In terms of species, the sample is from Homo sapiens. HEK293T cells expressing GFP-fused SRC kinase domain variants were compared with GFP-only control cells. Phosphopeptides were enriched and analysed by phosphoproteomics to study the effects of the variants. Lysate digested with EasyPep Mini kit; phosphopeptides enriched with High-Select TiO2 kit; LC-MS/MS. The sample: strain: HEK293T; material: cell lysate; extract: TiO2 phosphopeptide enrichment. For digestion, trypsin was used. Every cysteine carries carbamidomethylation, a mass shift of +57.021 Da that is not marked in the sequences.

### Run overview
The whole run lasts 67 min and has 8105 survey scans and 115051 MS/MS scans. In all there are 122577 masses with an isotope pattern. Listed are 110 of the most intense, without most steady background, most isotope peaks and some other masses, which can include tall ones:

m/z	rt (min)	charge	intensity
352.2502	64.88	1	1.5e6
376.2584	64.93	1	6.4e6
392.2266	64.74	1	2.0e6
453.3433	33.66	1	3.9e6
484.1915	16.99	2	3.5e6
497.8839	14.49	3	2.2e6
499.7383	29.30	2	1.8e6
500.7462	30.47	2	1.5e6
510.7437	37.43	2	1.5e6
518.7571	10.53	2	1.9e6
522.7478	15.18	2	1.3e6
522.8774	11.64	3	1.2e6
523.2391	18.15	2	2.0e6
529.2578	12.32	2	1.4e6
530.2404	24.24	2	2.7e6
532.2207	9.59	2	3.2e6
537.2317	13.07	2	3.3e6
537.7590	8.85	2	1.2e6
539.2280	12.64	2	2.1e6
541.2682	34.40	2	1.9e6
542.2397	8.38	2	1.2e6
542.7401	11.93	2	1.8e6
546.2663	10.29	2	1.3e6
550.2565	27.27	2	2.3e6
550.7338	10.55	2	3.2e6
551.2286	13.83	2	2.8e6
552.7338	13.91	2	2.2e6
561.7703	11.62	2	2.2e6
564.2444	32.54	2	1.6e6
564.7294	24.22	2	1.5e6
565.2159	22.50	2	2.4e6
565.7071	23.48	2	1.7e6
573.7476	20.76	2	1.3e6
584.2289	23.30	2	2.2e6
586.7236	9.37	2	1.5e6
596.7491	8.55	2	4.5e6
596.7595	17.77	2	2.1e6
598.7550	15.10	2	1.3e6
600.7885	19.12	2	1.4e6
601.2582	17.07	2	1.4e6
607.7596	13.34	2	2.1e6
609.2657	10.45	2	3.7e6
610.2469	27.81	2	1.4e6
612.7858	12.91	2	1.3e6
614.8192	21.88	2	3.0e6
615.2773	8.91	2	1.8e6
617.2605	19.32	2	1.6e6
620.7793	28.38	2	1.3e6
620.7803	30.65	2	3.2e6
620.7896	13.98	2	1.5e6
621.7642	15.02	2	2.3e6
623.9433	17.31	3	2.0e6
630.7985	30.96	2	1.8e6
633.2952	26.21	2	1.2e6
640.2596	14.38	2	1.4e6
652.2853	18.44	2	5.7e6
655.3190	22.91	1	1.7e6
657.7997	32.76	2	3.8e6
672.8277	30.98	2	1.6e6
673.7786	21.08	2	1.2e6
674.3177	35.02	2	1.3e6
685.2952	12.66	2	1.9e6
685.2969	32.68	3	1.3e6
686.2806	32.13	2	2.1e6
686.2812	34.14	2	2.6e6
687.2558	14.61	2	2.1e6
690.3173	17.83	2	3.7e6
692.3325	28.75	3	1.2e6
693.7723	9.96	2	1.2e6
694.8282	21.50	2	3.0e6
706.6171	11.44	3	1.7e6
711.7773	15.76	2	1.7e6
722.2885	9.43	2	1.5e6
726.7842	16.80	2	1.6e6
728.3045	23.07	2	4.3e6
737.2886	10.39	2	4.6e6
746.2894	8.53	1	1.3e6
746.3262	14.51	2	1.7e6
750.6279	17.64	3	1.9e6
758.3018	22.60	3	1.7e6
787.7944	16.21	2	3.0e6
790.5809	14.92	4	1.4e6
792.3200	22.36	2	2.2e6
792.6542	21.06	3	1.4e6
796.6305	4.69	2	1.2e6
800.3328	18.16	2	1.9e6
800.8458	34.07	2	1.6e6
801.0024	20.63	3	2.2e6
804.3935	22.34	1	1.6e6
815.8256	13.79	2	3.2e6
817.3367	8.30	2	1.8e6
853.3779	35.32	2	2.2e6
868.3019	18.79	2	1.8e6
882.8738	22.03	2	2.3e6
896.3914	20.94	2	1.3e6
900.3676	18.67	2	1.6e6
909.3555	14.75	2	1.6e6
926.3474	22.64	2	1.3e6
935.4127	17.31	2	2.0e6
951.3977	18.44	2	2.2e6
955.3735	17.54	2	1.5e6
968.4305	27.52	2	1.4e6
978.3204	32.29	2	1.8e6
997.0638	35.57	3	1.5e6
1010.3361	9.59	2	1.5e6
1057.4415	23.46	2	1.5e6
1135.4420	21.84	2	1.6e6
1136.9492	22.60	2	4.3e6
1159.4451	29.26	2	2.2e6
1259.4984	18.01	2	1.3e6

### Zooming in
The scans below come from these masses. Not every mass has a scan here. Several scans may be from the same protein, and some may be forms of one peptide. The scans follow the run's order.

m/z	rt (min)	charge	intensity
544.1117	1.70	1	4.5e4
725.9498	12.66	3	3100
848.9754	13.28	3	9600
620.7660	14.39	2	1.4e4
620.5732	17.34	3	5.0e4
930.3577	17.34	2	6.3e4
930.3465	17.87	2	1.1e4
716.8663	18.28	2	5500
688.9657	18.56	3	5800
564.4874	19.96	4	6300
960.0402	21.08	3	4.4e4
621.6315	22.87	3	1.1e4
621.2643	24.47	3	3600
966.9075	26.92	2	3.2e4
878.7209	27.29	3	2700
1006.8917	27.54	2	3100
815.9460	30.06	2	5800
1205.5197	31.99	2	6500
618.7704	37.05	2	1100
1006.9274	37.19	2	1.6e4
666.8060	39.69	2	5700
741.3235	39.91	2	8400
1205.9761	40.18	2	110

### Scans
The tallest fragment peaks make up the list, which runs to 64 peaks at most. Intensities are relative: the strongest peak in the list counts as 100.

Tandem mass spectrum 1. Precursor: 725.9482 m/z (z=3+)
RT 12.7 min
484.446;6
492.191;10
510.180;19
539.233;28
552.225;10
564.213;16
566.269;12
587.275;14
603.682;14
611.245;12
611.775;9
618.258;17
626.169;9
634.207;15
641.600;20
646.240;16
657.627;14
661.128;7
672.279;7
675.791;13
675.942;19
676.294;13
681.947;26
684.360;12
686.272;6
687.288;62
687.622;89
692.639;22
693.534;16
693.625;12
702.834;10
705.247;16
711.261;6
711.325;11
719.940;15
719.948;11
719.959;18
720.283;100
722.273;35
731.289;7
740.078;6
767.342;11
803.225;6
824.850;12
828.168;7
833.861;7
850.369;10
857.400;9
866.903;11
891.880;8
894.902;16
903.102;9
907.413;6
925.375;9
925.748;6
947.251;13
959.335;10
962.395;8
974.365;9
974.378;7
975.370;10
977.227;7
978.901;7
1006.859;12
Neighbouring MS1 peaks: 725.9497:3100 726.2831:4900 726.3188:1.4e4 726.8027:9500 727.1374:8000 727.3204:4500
What it could be: unknown

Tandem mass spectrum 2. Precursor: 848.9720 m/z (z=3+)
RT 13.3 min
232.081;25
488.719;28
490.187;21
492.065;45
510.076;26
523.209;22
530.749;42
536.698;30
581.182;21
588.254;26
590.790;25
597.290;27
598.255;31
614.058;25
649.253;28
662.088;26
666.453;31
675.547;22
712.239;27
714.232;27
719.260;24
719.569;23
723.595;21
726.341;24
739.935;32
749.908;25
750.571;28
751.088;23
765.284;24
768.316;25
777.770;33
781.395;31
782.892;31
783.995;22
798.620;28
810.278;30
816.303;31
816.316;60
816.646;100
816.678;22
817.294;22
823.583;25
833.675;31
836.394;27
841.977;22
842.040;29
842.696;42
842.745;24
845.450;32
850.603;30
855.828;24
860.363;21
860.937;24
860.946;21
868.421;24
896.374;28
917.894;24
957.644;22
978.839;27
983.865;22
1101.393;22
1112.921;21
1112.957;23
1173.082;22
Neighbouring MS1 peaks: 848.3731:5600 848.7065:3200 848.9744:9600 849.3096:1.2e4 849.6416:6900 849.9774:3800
What it could be:
1. GPS(ph)QEEEDNHS(ph)DEEDRASEPK	0.50
2. GPSQEEEDNHS(ph)DEEDRAS(ph)EPK	0.05
3. none of these	0.45
Localization is not certain.
Source protein: Zinc finger CCCH domain-containing protein 18 (ZC3H18, Q86VM9), if the peptide is right
Matched peaks (best match):
530.749 y9++
588.254 y10++
816.316 precursor-H3PO4+++
816.646 precursor-H3PO4+++ isotope
983.865 y16++

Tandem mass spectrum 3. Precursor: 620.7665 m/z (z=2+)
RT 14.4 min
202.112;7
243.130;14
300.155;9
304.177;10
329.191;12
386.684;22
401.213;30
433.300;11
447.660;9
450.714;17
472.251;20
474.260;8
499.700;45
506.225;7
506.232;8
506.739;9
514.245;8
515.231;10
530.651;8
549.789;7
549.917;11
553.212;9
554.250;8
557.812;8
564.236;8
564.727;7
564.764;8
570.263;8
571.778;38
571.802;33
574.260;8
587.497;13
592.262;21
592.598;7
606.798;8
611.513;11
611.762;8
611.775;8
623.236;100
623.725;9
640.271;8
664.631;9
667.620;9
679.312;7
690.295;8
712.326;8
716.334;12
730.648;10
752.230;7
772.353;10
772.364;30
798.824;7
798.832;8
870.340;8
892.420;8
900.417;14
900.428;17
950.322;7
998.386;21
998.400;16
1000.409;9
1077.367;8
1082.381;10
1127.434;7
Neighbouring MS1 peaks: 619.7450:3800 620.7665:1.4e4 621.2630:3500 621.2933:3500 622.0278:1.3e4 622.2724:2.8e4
What it could be:
1. LEGAGS(ph)SSAPER	0.55
2. LEGAGSSS(ph)APER	0.20
3. LEGAGSS(ph)SAPER	0.20
Localization is not certain.
Source protein: SCAN domain-containing protein 1 (SCAND1, P57086)
Matched peaks (best match):
300.155 b3
386.684 y8-H3PO4++
401.213 y3
450.714 y10-H3PO4++
472.251 y4
499.700 y10++
515.231 y11-H3PO4++
571.778 precursor-H3PO4++
611.762 precursor-H2O++
772.364 y8-H3PO4
870.340 y8
900.417 y10-H3PO4
998.400 y10
1127.434 y11

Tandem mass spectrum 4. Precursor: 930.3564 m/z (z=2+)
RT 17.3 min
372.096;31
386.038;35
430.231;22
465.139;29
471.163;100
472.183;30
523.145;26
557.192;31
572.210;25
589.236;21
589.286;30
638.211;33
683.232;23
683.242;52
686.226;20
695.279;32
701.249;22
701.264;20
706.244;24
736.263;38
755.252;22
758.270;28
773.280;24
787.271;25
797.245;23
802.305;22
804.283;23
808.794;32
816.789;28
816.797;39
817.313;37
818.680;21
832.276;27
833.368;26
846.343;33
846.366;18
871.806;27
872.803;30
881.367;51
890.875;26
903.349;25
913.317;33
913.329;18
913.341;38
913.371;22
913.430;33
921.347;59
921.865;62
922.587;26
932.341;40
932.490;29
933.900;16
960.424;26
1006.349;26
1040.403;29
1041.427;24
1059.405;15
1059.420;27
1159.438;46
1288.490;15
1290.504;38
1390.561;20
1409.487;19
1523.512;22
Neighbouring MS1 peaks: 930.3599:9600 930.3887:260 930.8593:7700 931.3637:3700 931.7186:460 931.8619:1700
What it could be:
1. VQY(ph)TETEPY(ph)HNYR	0.95
Source protein: Zinc finger CCCH domain-containing protein 18 (ZC3H18, Q86VM9)
Matched peaks:
471.163 b3
572.210 b4
589.286 y4
683.242 b5-H2O
695.279 y10++
701.249 b5
755.252 internal PY(ph)HNY
802.305 b6
816.789 y11++
871.806 y12-H2O++
881.367 precursor-H3PO4++
913.329 b7-H2O
921.347 precursor-H2O++
1040.403 y7-H2O
1159.438 y8
1288.490 y9

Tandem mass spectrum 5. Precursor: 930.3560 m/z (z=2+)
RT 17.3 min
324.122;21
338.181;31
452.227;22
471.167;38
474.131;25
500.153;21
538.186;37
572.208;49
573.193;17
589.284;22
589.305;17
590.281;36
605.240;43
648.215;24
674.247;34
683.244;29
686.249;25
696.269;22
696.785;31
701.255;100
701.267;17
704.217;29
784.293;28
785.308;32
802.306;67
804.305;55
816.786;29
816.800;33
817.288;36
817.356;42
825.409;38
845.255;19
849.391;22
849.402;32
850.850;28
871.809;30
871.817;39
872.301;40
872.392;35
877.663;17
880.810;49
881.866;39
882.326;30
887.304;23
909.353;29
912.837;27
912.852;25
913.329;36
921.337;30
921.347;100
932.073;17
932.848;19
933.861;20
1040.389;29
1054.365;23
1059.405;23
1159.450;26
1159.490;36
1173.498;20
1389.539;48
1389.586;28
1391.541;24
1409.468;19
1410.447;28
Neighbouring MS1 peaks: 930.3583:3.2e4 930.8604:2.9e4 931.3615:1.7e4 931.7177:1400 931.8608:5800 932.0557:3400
Same precursor as scan 4 and at about the same time. The peaks in common include scan 4's b3, b4, b5, b6, y4, y8 and y11++.
What it could be:
1. VQY(ph)TETEPY(ph)HNYR	0.70
2. VQY(ph)TET(ph)EPYHNYR	0.25
Localization is not certain.
Source protein: Zinc finger CCCH domain-containing protein 18 (ZC3H18, Q86VM9)
Matched peaks (best match):
338.181 y2
452.227 y3
471.167 b3
572.208 b4
589.284 y4
683.244 b5-H2O
701.255 b5
784.293 b6-H2O
802.306 b6
816.786 y11++
817.288 y11++ isotope
871.817 y12-H2O++
872.301 y12-NH3++
880.810 y12++
913.329 b7-H2O
921.347 precursor-H2O++
1040.389 y7-H2O
1159.450 y8
1389.539 y10

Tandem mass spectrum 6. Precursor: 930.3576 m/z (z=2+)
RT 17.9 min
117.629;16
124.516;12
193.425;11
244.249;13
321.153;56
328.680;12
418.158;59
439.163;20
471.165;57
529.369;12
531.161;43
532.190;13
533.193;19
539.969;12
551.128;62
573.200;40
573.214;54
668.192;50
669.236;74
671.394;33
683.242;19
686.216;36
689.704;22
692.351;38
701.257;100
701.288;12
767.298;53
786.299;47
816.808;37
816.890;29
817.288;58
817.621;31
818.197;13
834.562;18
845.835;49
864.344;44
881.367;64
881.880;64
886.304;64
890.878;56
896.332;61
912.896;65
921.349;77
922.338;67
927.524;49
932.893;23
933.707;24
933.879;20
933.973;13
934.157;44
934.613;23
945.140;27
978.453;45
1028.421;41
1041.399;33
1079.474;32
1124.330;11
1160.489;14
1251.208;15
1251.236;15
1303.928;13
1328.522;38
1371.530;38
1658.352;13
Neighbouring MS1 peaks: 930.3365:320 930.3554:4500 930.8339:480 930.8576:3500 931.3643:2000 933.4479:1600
What it could be:
1. VQY(ph)TETEPYHNY(ph)R	0.75
2. VQY(ph)T(ph)ETEPYHNYR	0.10
3. none of these	0.15
Localization is not certain.
Source protein: Zinc finger CCCH domain-containing protein 18 (ZC3H18, Q86VM9)
Matched peaks (best match):
471.165 b3
532.190 y3
683.242 b5-H2O
701.257 b5
881.367 precursor-H3PO4++
921.349 precursor-H2O++
1328.522 b10
1371.530 y10-H2O

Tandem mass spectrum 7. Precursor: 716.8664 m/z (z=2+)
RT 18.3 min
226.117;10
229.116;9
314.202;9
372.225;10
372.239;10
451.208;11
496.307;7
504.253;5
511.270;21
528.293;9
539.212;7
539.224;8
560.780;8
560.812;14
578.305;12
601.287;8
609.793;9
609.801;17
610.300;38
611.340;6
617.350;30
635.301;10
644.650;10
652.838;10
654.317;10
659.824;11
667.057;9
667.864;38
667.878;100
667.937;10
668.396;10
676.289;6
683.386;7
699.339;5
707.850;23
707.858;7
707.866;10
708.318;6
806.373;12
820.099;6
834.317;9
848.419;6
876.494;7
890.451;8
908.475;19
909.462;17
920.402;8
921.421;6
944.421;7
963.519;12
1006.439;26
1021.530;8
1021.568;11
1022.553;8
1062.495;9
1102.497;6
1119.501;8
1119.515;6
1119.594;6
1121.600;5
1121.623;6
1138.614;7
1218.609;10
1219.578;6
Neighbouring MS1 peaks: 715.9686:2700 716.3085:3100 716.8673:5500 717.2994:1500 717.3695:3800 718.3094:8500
What it could be:
1. TLVLSDKHS(ph)PQK	0.99
Source protein: Histone-lysine N-methyltransferase 2C (KMT2C, Q8NEZ4)
Matched peaks:
314.202 b3
372.225 y3
451.208 y7-H2O++
496.307 b5-H2O
511.270 y9-H3PO4++
539.224 y4
560.812 y10-H3PO4++
578.305 y5-H3PO4
601.287 y10-NH3++
609.801 y10++
611.340 b6-H2O
617.350 y11-H3PO4++
635.301 b11-NH3++
667.878 precursor-H3PO4++
676.289 y5
707.858 precursor-H2O++
876.494 b8-H2O
908.475 y8-H3PO4
963.519 b9-H3PO4
1006.439 y8
1021.530 y9-H3PO4
1102.497 y9-NH3
1119.515 y9
1218.609 y10

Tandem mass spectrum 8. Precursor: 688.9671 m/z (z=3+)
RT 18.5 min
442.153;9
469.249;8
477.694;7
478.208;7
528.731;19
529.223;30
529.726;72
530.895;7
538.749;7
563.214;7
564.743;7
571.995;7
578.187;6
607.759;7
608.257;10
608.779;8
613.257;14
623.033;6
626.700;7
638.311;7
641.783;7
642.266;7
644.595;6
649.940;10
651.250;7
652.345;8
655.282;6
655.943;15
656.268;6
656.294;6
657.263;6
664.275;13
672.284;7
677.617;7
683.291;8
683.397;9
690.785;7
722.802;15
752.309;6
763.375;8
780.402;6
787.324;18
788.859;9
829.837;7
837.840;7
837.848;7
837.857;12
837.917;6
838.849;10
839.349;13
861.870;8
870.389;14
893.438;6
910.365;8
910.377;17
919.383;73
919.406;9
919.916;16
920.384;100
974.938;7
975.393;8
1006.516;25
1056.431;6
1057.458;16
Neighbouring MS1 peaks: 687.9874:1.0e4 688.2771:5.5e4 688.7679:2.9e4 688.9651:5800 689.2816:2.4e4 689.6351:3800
What it could be:
1. VQYTETEPYHNY(ph)RER	0.70
2. VQYTETEPY(ph)HNYRER	0.25
Localization is not certain.
Source protein: Zinc finger CCCH domain-containing protein 18 (ZC3H18, Q86VM9)
Matched peaks (best match):
477.694 y6++
607.759 y8++
608.257 y8++ isotope
613.257 y13+++
655.943 y14+++
672.284 y9++
683.291 precursor-NH3+++
722.802 y10++
787.324 y11++
837.848 y12++
910.377 y13-H2O++
919.383 y13++

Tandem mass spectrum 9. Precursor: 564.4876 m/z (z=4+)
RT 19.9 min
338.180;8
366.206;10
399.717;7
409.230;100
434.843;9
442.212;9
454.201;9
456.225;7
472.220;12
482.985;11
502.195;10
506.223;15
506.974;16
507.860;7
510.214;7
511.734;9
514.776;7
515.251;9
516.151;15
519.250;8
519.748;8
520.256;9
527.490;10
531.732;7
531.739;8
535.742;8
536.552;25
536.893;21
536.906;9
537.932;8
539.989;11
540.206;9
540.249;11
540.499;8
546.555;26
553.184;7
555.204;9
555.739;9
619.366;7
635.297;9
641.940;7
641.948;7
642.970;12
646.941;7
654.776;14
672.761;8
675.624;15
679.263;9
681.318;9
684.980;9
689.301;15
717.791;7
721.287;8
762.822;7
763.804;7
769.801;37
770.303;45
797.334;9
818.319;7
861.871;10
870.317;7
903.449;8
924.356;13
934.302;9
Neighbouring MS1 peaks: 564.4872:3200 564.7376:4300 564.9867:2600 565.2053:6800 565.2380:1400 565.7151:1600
What it could be:
1. DDTSRY(ph)DERPGPS(ph)PLPHR	0.65
2. DDTS(ph)RYDERPGPS(ph)PLPHR	0.15
3. DDT(ph)SRYDERPGPS(ph)PLPHR	0.05
Localization is not certain.
Source protein: U1 small nuclear ribonucleoprotein 70 kDa (SNRNP70, P08621)
Matched peaks (best match):
409.230 y3
442.212 y7++
506.974 y16++++
519.250 y9++
519.748 y9++ isotope
539.989 precursor-H3PO4++++
619.366 y5
641.948 y15+++
675.624 y16+++
769.801 b13-H3PO4++
770.303 b13-H3PO4++ isotope
818.319 b14-H3PO4++

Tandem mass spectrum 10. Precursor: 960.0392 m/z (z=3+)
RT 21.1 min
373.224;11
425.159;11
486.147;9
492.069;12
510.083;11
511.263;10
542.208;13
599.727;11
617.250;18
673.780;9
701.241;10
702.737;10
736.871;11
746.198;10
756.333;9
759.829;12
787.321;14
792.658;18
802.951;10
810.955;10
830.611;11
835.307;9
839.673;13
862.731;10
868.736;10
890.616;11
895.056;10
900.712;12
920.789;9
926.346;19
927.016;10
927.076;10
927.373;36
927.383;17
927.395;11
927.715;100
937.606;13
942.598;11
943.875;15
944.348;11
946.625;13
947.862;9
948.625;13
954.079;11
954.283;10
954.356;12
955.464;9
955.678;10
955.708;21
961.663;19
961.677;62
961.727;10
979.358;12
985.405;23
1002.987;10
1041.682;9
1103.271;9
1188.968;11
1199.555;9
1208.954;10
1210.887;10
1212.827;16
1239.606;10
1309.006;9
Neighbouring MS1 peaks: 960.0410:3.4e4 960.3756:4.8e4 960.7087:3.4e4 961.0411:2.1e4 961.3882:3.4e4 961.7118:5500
What it could be:
1. VTRS(ph)PS(ph)PVPQEEHS(ph)DPEMTEEEK	0.20
2. IQPFDDDEDEDIWEDS(ph)DTRCAAR	0.10
3. none of these	0.70
Source protein: Arginine/serine-rich protein PNISR (PNISR, Q8TF01), if the peptide is right
Matched peaks (best match):
835.307 y13++
927.016 y22+++
927.373 precursor-H3PO4+++
927.715 precursor-H3PO4+++ isotope
947.862 y15++
954.356 precursor-NH3+++

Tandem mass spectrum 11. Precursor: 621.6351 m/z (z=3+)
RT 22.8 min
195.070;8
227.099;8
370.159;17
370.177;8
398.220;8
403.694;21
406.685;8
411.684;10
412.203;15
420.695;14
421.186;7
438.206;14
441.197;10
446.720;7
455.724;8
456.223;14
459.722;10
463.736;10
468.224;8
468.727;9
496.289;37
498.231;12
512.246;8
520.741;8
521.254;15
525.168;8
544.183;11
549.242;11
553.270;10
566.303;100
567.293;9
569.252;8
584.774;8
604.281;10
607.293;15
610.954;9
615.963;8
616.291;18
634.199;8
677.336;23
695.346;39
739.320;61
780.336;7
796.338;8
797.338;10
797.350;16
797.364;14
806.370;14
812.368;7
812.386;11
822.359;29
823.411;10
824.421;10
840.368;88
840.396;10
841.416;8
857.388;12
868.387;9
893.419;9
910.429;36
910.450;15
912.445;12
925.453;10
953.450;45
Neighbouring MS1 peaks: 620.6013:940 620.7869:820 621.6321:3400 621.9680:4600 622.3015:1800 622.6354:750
What it could be:
1. RLPEY(ph)TLSQEGGPAHK	0.99
Source protein: Interferon-inducible double-stranded RNA-dependent protein kinase activator A (PRKRA, O75569)
Matched peaks:
370.159 b5++
403.694 y8-NH3++
411.684 b6-H2O++
412.203 y8++
446.720 y9-H2O++
455.724 y9++
468.224 b7-H2O++
468.727 b7-H2O++ isotope
496.289 b4
520.741 b8++
566.303 y6
584.774 b9++
615.963 precursor-NH3+++
677.336 y7-H2O
695.346 y7
739.320 b5
797.350 y14++
806.370 y8-NH3
812.368 a6
822.359 b6-H2O
823.411 y8
824.421 y8 isotope
840.368 b6
893.419 y9-NH3
910.429 y9
925.453 a7
953.450 b7

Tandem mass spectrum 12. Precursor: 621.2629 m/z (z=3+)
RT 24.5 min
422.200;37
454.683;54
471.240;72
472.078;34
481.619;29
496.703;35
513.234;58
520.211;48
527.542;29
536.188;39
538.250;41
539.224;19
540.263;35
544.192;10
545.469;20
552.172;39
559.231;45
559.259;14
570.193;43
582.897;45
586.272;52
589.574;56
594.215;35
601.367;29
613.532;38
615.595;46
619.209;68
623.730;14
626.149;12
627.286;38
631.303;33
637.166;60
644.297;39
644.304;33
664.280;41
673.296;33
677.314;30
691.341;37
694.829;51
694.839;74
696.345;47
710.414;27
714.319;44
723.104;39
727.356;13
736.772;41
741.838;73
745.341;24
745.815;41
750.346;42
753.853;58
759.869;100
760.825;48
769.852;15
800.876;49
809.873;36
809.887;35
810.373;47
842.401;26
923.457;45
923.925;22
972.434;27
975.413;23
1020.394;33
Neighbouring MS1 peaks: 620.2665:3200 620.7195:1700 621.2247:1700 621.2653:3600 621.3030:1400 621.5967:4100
What it could be:
1. Y(ph)TEFYHVPTHSDASK	0.80
2. none of these	0.20
Source protein: PDZ and LIM domain protein 5 (PDLIM5, Q96HC4), if the peptide is right
Matched peaks:
471.240 y9++
559.231 b8++
615.595 precursor-NH3+++
644.297 y6
694.829 y12++
745.341 y7
750.346 y13-H2O++
800.876 y14-H2O++
809.873 y14++
810.373 y14++ isotope
842.401 y8
923.457 y9-H2O
1020.394 b7

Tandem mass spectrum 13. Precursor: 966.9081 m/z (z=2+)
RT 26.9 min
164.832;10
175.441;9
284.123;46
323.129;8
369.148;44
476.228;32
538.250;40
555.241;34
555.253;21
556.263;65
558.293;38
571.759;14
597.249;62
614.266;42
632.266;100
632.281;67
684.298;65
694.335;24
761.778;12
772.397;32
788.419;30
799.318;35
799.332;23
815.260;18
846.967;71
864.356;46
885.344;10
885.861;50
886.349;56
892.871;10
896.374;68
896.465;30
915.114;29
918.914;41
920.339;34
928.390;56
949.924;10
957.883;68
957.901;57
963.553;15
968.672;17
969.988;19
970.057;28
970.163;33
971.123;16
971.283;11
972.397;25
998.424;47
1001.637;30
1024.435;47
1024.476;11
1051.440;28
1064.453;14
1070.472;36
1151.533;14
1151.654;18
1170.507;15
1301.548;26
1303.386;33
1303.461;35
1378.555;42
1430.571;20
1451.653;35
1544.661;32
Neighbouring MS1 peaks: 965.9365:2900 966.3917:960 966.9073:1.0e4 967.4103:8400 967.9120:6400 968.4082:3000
What it could be:
1. SGHSSVEDAQATMELY(ph)K	0.99
Source protein: Interferon-stimulated 20 kDa exonuclease-like 2 (ISG20L2, Q9H9L3)
Matched peaks:
369.148 b4
555.253 b6
614.266 y4-H2O
632.266 y4
684.298 b7
799.318 b8
864.356 y6
885.344 b16-NH3++
885.861 y15-H2O++
886.349 y15-NH3++
957.901 precursor-H2O++
998.424 b10
1051.440 b11-H2O
1170.507 b12
1301.548 b13
1378.555 y11
1430.571 b14

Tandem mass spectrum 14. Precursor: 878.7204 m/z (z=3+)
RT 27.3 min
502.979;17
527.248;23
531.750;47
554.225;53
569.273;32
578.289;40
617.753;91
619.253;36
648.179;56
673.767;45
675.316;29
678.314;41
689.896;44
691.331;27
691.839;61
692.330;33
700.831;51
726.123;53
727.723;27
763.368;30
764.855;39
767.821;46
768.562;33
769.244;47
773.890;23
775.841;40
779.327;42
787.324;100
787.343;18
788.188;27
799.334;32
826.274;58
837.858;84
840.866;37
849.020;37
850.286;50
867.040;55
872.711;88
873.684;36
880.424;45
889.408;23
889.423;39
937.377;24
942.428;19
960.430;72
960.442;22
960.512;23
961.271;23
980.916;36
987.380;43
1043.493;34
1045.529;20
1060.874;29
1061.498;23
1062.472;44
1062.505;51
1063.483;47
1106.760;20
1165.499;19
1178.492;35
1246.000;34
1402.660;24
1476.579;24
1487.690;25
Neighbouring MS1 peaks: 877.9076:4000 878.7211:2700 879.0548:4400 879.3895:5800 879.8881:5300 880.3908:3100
What it could be:
1. LPNSDFSQATPNQQTY(ph)ANSEVDK	0.80
2. LPNSDFSQATPNQQT(ph)YANSEVDK	0.10
Localization is not certain.
Source protein: Histone-lysine N-methyltransferase 2C (KMT2C, Q8NEZ4)
Matched peaks (best match):
527.248 b5
617.753 y10++
691.331 y6
787.324 y13++
837.858 y14++
872.711 precursor-H2O+++
889.408 b8
942.428 b9-H2O
960.442 b9
980.916 y17++
987.380 y8-H2O
1043.493 b10-H2O
1061.498 b10
1476.579 y12

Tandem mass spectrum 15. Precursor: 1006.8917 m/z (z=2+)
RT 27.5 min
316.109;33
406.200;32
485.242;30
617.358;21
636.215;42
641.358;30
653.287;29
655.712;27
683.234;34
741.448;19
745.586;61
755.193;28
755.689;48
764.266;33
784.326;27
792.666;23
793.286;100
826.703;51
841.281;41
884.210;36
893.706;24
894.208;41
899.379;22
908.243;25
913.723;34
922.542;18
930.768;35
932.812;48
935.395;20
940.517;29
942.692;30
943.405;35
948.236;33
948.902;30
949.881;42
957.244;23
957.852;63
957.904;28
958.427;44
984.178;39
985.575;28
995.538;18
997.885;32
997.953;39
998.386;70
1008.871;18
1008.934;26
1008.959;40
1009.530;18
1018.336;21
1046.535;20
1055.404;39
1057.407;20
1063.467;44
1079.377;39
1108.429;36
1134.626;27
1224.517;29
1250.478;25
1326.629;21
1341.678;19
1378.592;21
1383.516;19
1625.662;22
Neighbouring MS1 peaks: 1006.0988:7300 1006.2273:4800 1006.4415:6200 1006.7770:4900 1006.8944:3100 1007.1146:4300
What it could be:
1. S(ph)GHSSVEDAQATMELY(ph)K	0.65
2. SGHS(ph)SVEDAQATMELY(ph)K	0.10
3. SGHSS(ph)VEDAQATMELY(ph)K	0.10
Localization is not certain.
Source protein: Interferon-stimulated 20 kDa exonuclease-like 2 (ISG20L2, Q9H9L3)
Matched peaks (best match):
764.266 b7
935.395 y7
957.904 precursor-H3PO4++
997.885 precursor-H2O++
998.386 precursor-NH3++
1063.467 y8
1250.478 b12

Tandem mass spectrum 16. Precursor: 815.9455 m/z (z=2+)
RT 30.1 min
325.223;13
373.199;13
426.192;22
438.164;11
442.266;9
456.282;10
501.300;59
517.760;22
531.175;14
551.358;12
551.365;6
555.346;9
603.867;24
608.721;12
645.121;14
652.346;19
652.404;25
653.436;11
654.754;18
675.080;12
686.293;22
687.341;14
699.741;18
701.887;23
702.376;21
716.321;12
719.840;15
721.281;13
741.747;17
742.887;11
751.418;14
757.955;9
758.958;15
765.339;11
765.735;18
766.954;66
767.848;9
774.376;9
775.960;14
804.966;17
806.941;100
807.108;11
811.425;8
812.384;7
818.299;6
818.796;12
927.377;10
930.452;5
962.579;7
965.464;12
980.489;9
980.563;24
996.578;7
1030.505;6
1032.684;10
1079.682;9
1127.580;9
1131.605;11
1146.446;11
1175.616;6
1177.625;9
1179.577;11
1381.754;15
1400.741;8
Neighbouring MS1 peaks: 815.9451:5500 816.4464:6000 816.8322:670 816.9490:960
What it could be:
1. EVVKPVPITS(ph)PAVSK	0.85
2. EVVKPVPIT(ph)SPAVSK	0.10
Localization is not certain.
Source protein: PDZ and LIM domain protein 5 (PDLIM5, Q96HC4)
Matched peaks (best match):
325.223 internal VKP
456.282 b4
501.300 y5
652.346 y12++
652.404 b6
701.887 y13++
742.887 b14++
751.418 y14++
766.954 precursor-H3PO4++
806.941 precursor-H2O++
980.563 y10-H3PO4
1175.616 y11

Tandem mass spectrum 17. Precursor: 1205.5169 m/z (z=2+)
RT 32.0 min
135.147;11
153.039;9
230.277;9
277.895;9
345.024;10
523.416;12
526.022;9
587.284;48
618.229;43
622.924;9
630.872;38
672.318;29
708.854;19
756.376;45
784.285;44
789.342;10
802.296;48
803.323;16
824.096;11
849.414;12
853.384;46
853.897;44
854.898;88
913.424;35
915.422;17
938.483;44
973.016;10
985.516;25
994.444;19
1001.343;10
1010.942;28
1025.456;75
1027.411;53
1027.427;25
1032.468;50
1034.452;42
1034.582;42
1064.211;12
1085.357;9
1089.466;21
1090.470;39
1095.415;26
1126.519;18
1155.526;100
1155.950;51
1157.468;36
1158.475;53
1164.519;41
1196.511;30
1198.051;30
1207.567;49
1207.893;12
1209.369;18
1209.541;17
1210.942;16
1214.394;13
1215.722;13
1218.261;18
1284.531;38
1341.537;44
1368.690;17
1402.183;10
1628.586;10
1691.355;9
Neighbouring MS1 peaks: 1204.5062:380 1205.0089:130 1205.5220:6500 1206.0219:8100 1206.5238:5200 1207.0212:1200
What it could be:
1. VY(ph)FQSPPGAAGEGPGGADDEGPVR	0.90
Source protein: Protein phosphatase 1 regulatory subunit 14B (PPP1R14B, Q96C90)
Matched peaks:
618.229 b4
853.384 y19++
915.422 y9
1025.456 y22-H2O++
1027.427 b9
1034.452 y22++
1126.519 y12
1196.511 precursor-H2O++
1284.531 b12
1341.537 b13

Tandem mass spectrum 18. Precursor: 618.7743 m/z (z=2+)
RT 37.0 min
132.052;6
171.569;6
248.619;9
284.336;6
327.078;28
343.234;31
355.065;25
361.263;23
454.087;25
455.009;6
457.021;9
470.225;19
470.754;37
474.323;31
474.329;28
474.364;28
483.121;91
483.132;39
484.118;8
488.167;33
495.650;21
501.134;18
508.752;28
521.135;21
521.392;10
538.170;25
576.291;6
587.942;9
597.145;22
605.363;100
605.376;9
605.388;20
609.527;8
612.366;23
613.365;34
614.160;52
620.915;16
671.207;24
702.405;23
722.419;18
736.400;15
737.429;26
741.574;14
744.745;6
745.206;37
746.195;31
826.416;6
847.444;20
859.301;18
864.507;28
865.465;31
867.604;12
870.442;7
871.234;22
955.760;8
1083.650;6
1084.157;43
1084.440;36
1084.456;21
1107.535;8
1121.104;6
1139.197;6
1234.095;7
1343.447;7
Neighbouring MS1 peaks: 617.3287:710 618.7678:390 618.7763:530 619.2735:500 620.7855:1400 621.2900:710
What it could be:
1. EY(ph)QMMLLTK	0.90
Source protein: Arginine/serine-rich protein PNISR (PNISR, Q8TF01)
Matched peaks:
343.234 y3-H2O
355.065 b2-H2O
474.329 y4
483.132 b3-H2O
484.118 b3-NH3
501.134 b3
605.363 y5
614.160 b4-H2O
736.400 y6
745.206 b5-H2O
746.195 b5-NH3
847.444 y7-NH3

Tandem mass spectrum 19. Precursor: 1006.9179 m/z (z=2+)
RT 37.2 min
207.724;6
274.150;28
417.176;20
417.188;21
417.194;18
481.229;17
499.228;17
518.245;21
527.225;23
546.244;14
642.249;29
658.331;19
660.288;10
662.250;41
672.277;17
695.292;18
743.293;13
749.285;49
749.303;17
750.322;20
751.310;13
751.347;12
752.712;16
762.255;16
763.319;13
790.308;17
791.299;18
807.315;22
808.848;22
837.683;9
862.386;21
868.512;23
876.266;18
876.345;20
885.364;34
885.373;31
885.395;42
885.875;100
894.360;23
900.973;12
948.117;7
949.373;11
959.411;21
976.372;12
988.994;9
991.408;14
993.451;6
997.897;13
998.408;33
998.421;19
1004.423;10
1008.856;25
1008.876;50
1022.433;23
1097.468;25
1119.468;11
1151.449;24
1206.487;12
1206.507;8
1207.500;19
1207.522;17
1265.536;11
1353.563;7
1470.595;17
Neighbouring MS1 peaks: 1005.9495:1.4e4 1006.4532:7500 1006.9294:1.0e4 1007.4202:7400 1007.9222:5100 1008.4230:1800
What it could be:
1. ENPGFDFSGAEISGNY(ph)TK	0.90
Source protein: NudC domain-containing protein 2 (NUDCD2, Q8WVJ2)
Matched peaks:
417.176 internal PGFD
527.225 b5-H2O
642.249 b6-H2O
662.250 y5
749.285 y6
790.308 b7-NH3
807.315 b7
862.386 y7
876.345 b8-H2O
885.373 y16++
894.360 b8
991.408 y8
997.897 precursor-H2O++
998.408 precursor-NH3++
1004.423 b10-H2O
1022.433 b10
1119.468 y10
1151.449 b11
1206.507 y11
1353.563 y12

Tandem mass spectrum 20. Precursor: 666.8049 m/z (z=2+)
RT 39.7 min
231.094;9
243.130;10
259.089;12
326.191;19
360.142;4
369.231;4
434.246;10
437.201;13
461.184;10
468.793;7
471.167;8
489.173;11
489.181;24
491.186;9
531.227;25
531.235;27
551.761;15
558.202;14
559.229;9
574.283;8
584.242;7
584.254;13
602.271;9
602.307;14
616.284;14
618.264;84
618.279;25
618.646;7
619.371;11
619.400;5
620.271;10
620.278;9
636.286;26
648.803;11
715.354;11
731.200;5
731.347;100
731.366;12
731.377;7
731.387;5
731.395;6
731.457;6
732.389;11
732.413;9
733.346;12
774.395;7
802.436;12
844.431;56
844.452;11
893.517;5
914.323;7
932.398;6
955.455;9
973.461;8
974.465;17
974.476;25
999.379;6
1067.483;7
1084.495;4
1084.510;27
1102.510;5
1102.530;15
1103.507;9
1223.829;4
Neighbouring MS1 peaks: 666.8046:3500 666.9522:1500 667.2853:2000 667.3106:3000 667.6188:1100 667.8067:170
What it could be:
1. TEEELLSY(ph)IR	0.99
Source protein: Treslin (TICRR, Q7Z2Z1)
Matched peaks:
231.094 b2
259.089 internal EE
360.142 b3
461.184 a4
471.167 b4-H2O
489.181 b4
531.235 y3
551.761 y8++
584.254 b5-H2O
602.271 b5
616.284 y9++
618.264 y4
715.354 b6
731.347 y5
844.431 y6
955.455 y7-H2O
973.461 y7
1084.510 y8-H2O
1102.510 y8

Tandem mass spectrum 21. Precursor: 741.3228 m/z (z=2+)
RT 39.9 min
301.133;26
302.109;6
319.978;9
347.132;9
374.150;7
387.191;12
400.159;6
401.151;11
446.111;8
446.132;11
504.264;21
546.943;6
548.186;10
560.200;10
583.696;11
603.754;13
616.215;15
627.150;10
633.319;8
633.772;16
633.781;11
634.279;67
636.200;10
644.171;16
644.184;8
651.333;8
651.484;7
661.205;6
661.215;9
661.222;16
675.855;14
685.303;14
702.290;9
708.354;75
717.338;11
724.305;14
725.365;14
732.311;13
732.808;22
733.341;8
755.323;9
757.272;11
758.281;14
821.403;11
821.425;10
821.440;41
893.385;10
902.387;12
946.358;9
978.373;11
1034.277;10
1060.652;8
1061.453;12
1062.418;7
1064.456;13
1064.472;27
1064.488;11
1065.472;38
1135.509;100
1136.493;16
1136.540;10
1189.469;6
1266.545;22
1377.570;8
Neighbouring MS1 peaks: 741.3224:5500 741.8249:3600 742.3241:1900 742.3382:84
What it could be:
1. NTMAY(ph)IGFVEEK	0.99
Source protein: PDZ and LIM domain protein 5 (PDLIM5, Q96HC4)
Matched peaks:
347.132 b3
387.191 y3-H2O
400.159 b4-H2O
401.151 b4-NH3
446.111 internal MAY(ph)
504.264 y4
633.319 y5-H2O
633.781 y10++
644.184 b5-NH3
651.333 y5
661.205 b5
708.354 y6
732.311 precursor-H2O++
732.808 precursor-NH3++
821.440 y7
978.373 b8
1064.472 y8
1135.509 y9
1189.469 b10-NH3
1266.545 y10

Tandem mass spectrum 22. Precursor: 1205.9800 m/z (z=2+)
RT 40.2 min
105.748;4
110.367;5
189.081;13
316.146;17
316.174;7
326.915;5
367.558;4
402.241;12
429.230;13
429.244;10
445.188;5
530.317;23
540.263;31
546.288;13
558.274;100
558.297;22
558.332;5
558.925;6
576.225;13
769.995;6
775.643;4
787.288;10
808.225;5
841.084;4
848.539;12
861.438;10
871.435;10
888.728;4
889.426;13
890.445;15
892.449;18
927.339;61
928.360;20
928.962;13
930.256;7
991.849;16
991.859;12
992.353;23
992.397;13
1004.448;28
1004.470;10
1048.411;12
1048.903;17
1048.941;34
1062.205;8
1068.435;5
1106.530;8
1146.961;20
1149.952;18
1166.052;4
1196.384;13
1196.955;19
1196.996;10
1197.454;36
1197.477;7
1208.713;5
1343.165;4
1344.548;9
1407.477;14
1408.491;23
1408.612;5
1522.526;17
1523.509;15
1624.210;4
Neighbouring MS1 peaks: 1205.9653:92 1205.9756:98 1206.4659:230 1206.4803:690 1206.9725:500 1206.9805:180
What it could be:
1. DTVLEPYADPY(ph)Y(ph)DYEIER	0.40
2. DTVLEPYADPYY(ph)DY(ph)EIER	0.25
3. DTVLEPYADPY(ph)YDY(ph)EIER	0.25
Localization is not certain.
Source protein: Zinc finger CCCH domain-containing protein 18 (ZC3H18, Q86VM9)
Matched peaks (best match):
316.146 b3
429.230 b4
540.263 b5-H2O
546.288 y4
558.274 b5
861.438 a8
871.435 b8-H2O
889.426 b8
927.339 y13++
991.859 y14++
992.353 y14++ isotope
1004.448 b9
1048.411 y15++
1048.903 y15++ isotope
1196.955 precursor-H2O++
1197.454 precursor-NH3++
1344.548 b11
1407.477 y9
1408.491 y9 isotope
1522.526 y10

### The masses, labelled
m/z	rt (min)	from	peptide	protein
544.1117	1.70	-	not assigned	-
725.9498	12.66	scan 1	not assigned	-
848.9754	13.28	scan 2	GPS(ph)QEEEDNHS(ph)DEEDRASEPK (uncertain)	ZC3H18, if the peptide is right
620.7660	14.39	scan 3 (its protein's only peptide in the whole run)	LEGAGS(ph)SSAPER (site uncertain)	SCAND1 (rests on one peptide)
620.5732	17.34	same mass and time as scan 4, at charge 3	VQY(ph)TETEPY(ph)HNYR	ZC3H18
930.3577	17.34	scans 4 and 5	VQY(ph)TETEPY(ph)HNYR	ZC3H18
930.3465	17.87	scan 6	VQY(ph)TETEPYHNY(ph)R (site uncertain)	ZC3H18
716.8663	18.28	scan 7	TLVLSDKHS(ph)PQK	KMT2C
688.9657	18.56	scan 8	VQYTETEPYHNY(ph)RER (site uncertain)	ZC3H18
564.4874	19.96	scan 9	DDTSRY(ph)DERPGPS(ph)PLPHR (site uncertain)	SNRNP70
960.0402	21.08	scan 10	VTRS(ph)PS(ph)PVPQEEHS(ph)DPEMTEEEK (only a guess)	PNISR, if the peptide is right
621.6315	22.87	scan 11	RLPEY(ph)TLSQEGGPAHK	PRKRA
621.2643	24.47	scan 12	Y(ph)TEFYHVPTHSDASK (uncertain)	PDLIM5, if the peptide is right
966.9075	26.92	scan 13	SGHSSVEDAQATMELY(ph)K	ISG20L2
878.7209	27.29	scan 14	LPNSDFSQATPNQQTY(ph)ANSEVDK (site uncertain)	KMT2C
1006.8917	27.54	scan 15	S(ph)GHSSVEDAQATMELY(ph)K (site uncertain)	ISG20L2
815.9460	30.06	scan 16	EVVKPVPITS(ph)PAVSK (site uncertain)	PDLIM5
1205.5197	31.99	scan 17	VY(ph)FQSPPGAAGEGPGGADDEGPVR	PPP1R14B
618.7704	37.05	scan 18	EY(ph)QMMLLTK	PNISR
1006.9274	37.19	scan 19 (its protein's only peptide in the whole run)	ENPGFDFSGAEISGNY(ph)TK	NUDCD2 (rests on one peptide)
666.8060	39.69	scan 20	TEEELLSY(ph)IR	TICRR
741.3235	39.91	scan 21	NTMAY(ph)IGFVEEK	PDLIM5
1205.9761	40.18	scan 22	DTVLEPYADPY(ph)Y(ph)DYEIER (site uncertain)	ZC3H18

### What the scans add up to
- Scans 4, 5, 6, 8 and 22: 3 peptides of Zinc finger CCCH domain-containing protein 18 (ZC3H18, Q86VM9). These scans cover residues 361-378 and 390-404 of its 953 residues. Scan 2 may belong here too.
- Scans 7 and 14: 2 peptides of Histone-lysine N-methyltransferase 2C (KMT2C, Q8NEZ4). These scans cover residues 2803-2814 and 3684-3706 of its 4911 residues.
- Scans 16 and 21: 2 peptides of PDZ and LIM domain protein 5 (PDLIM5, Q96HC4). These scans cover residues 102-116 and 451-462 of its 596 residues. Scan 12 may belong here too.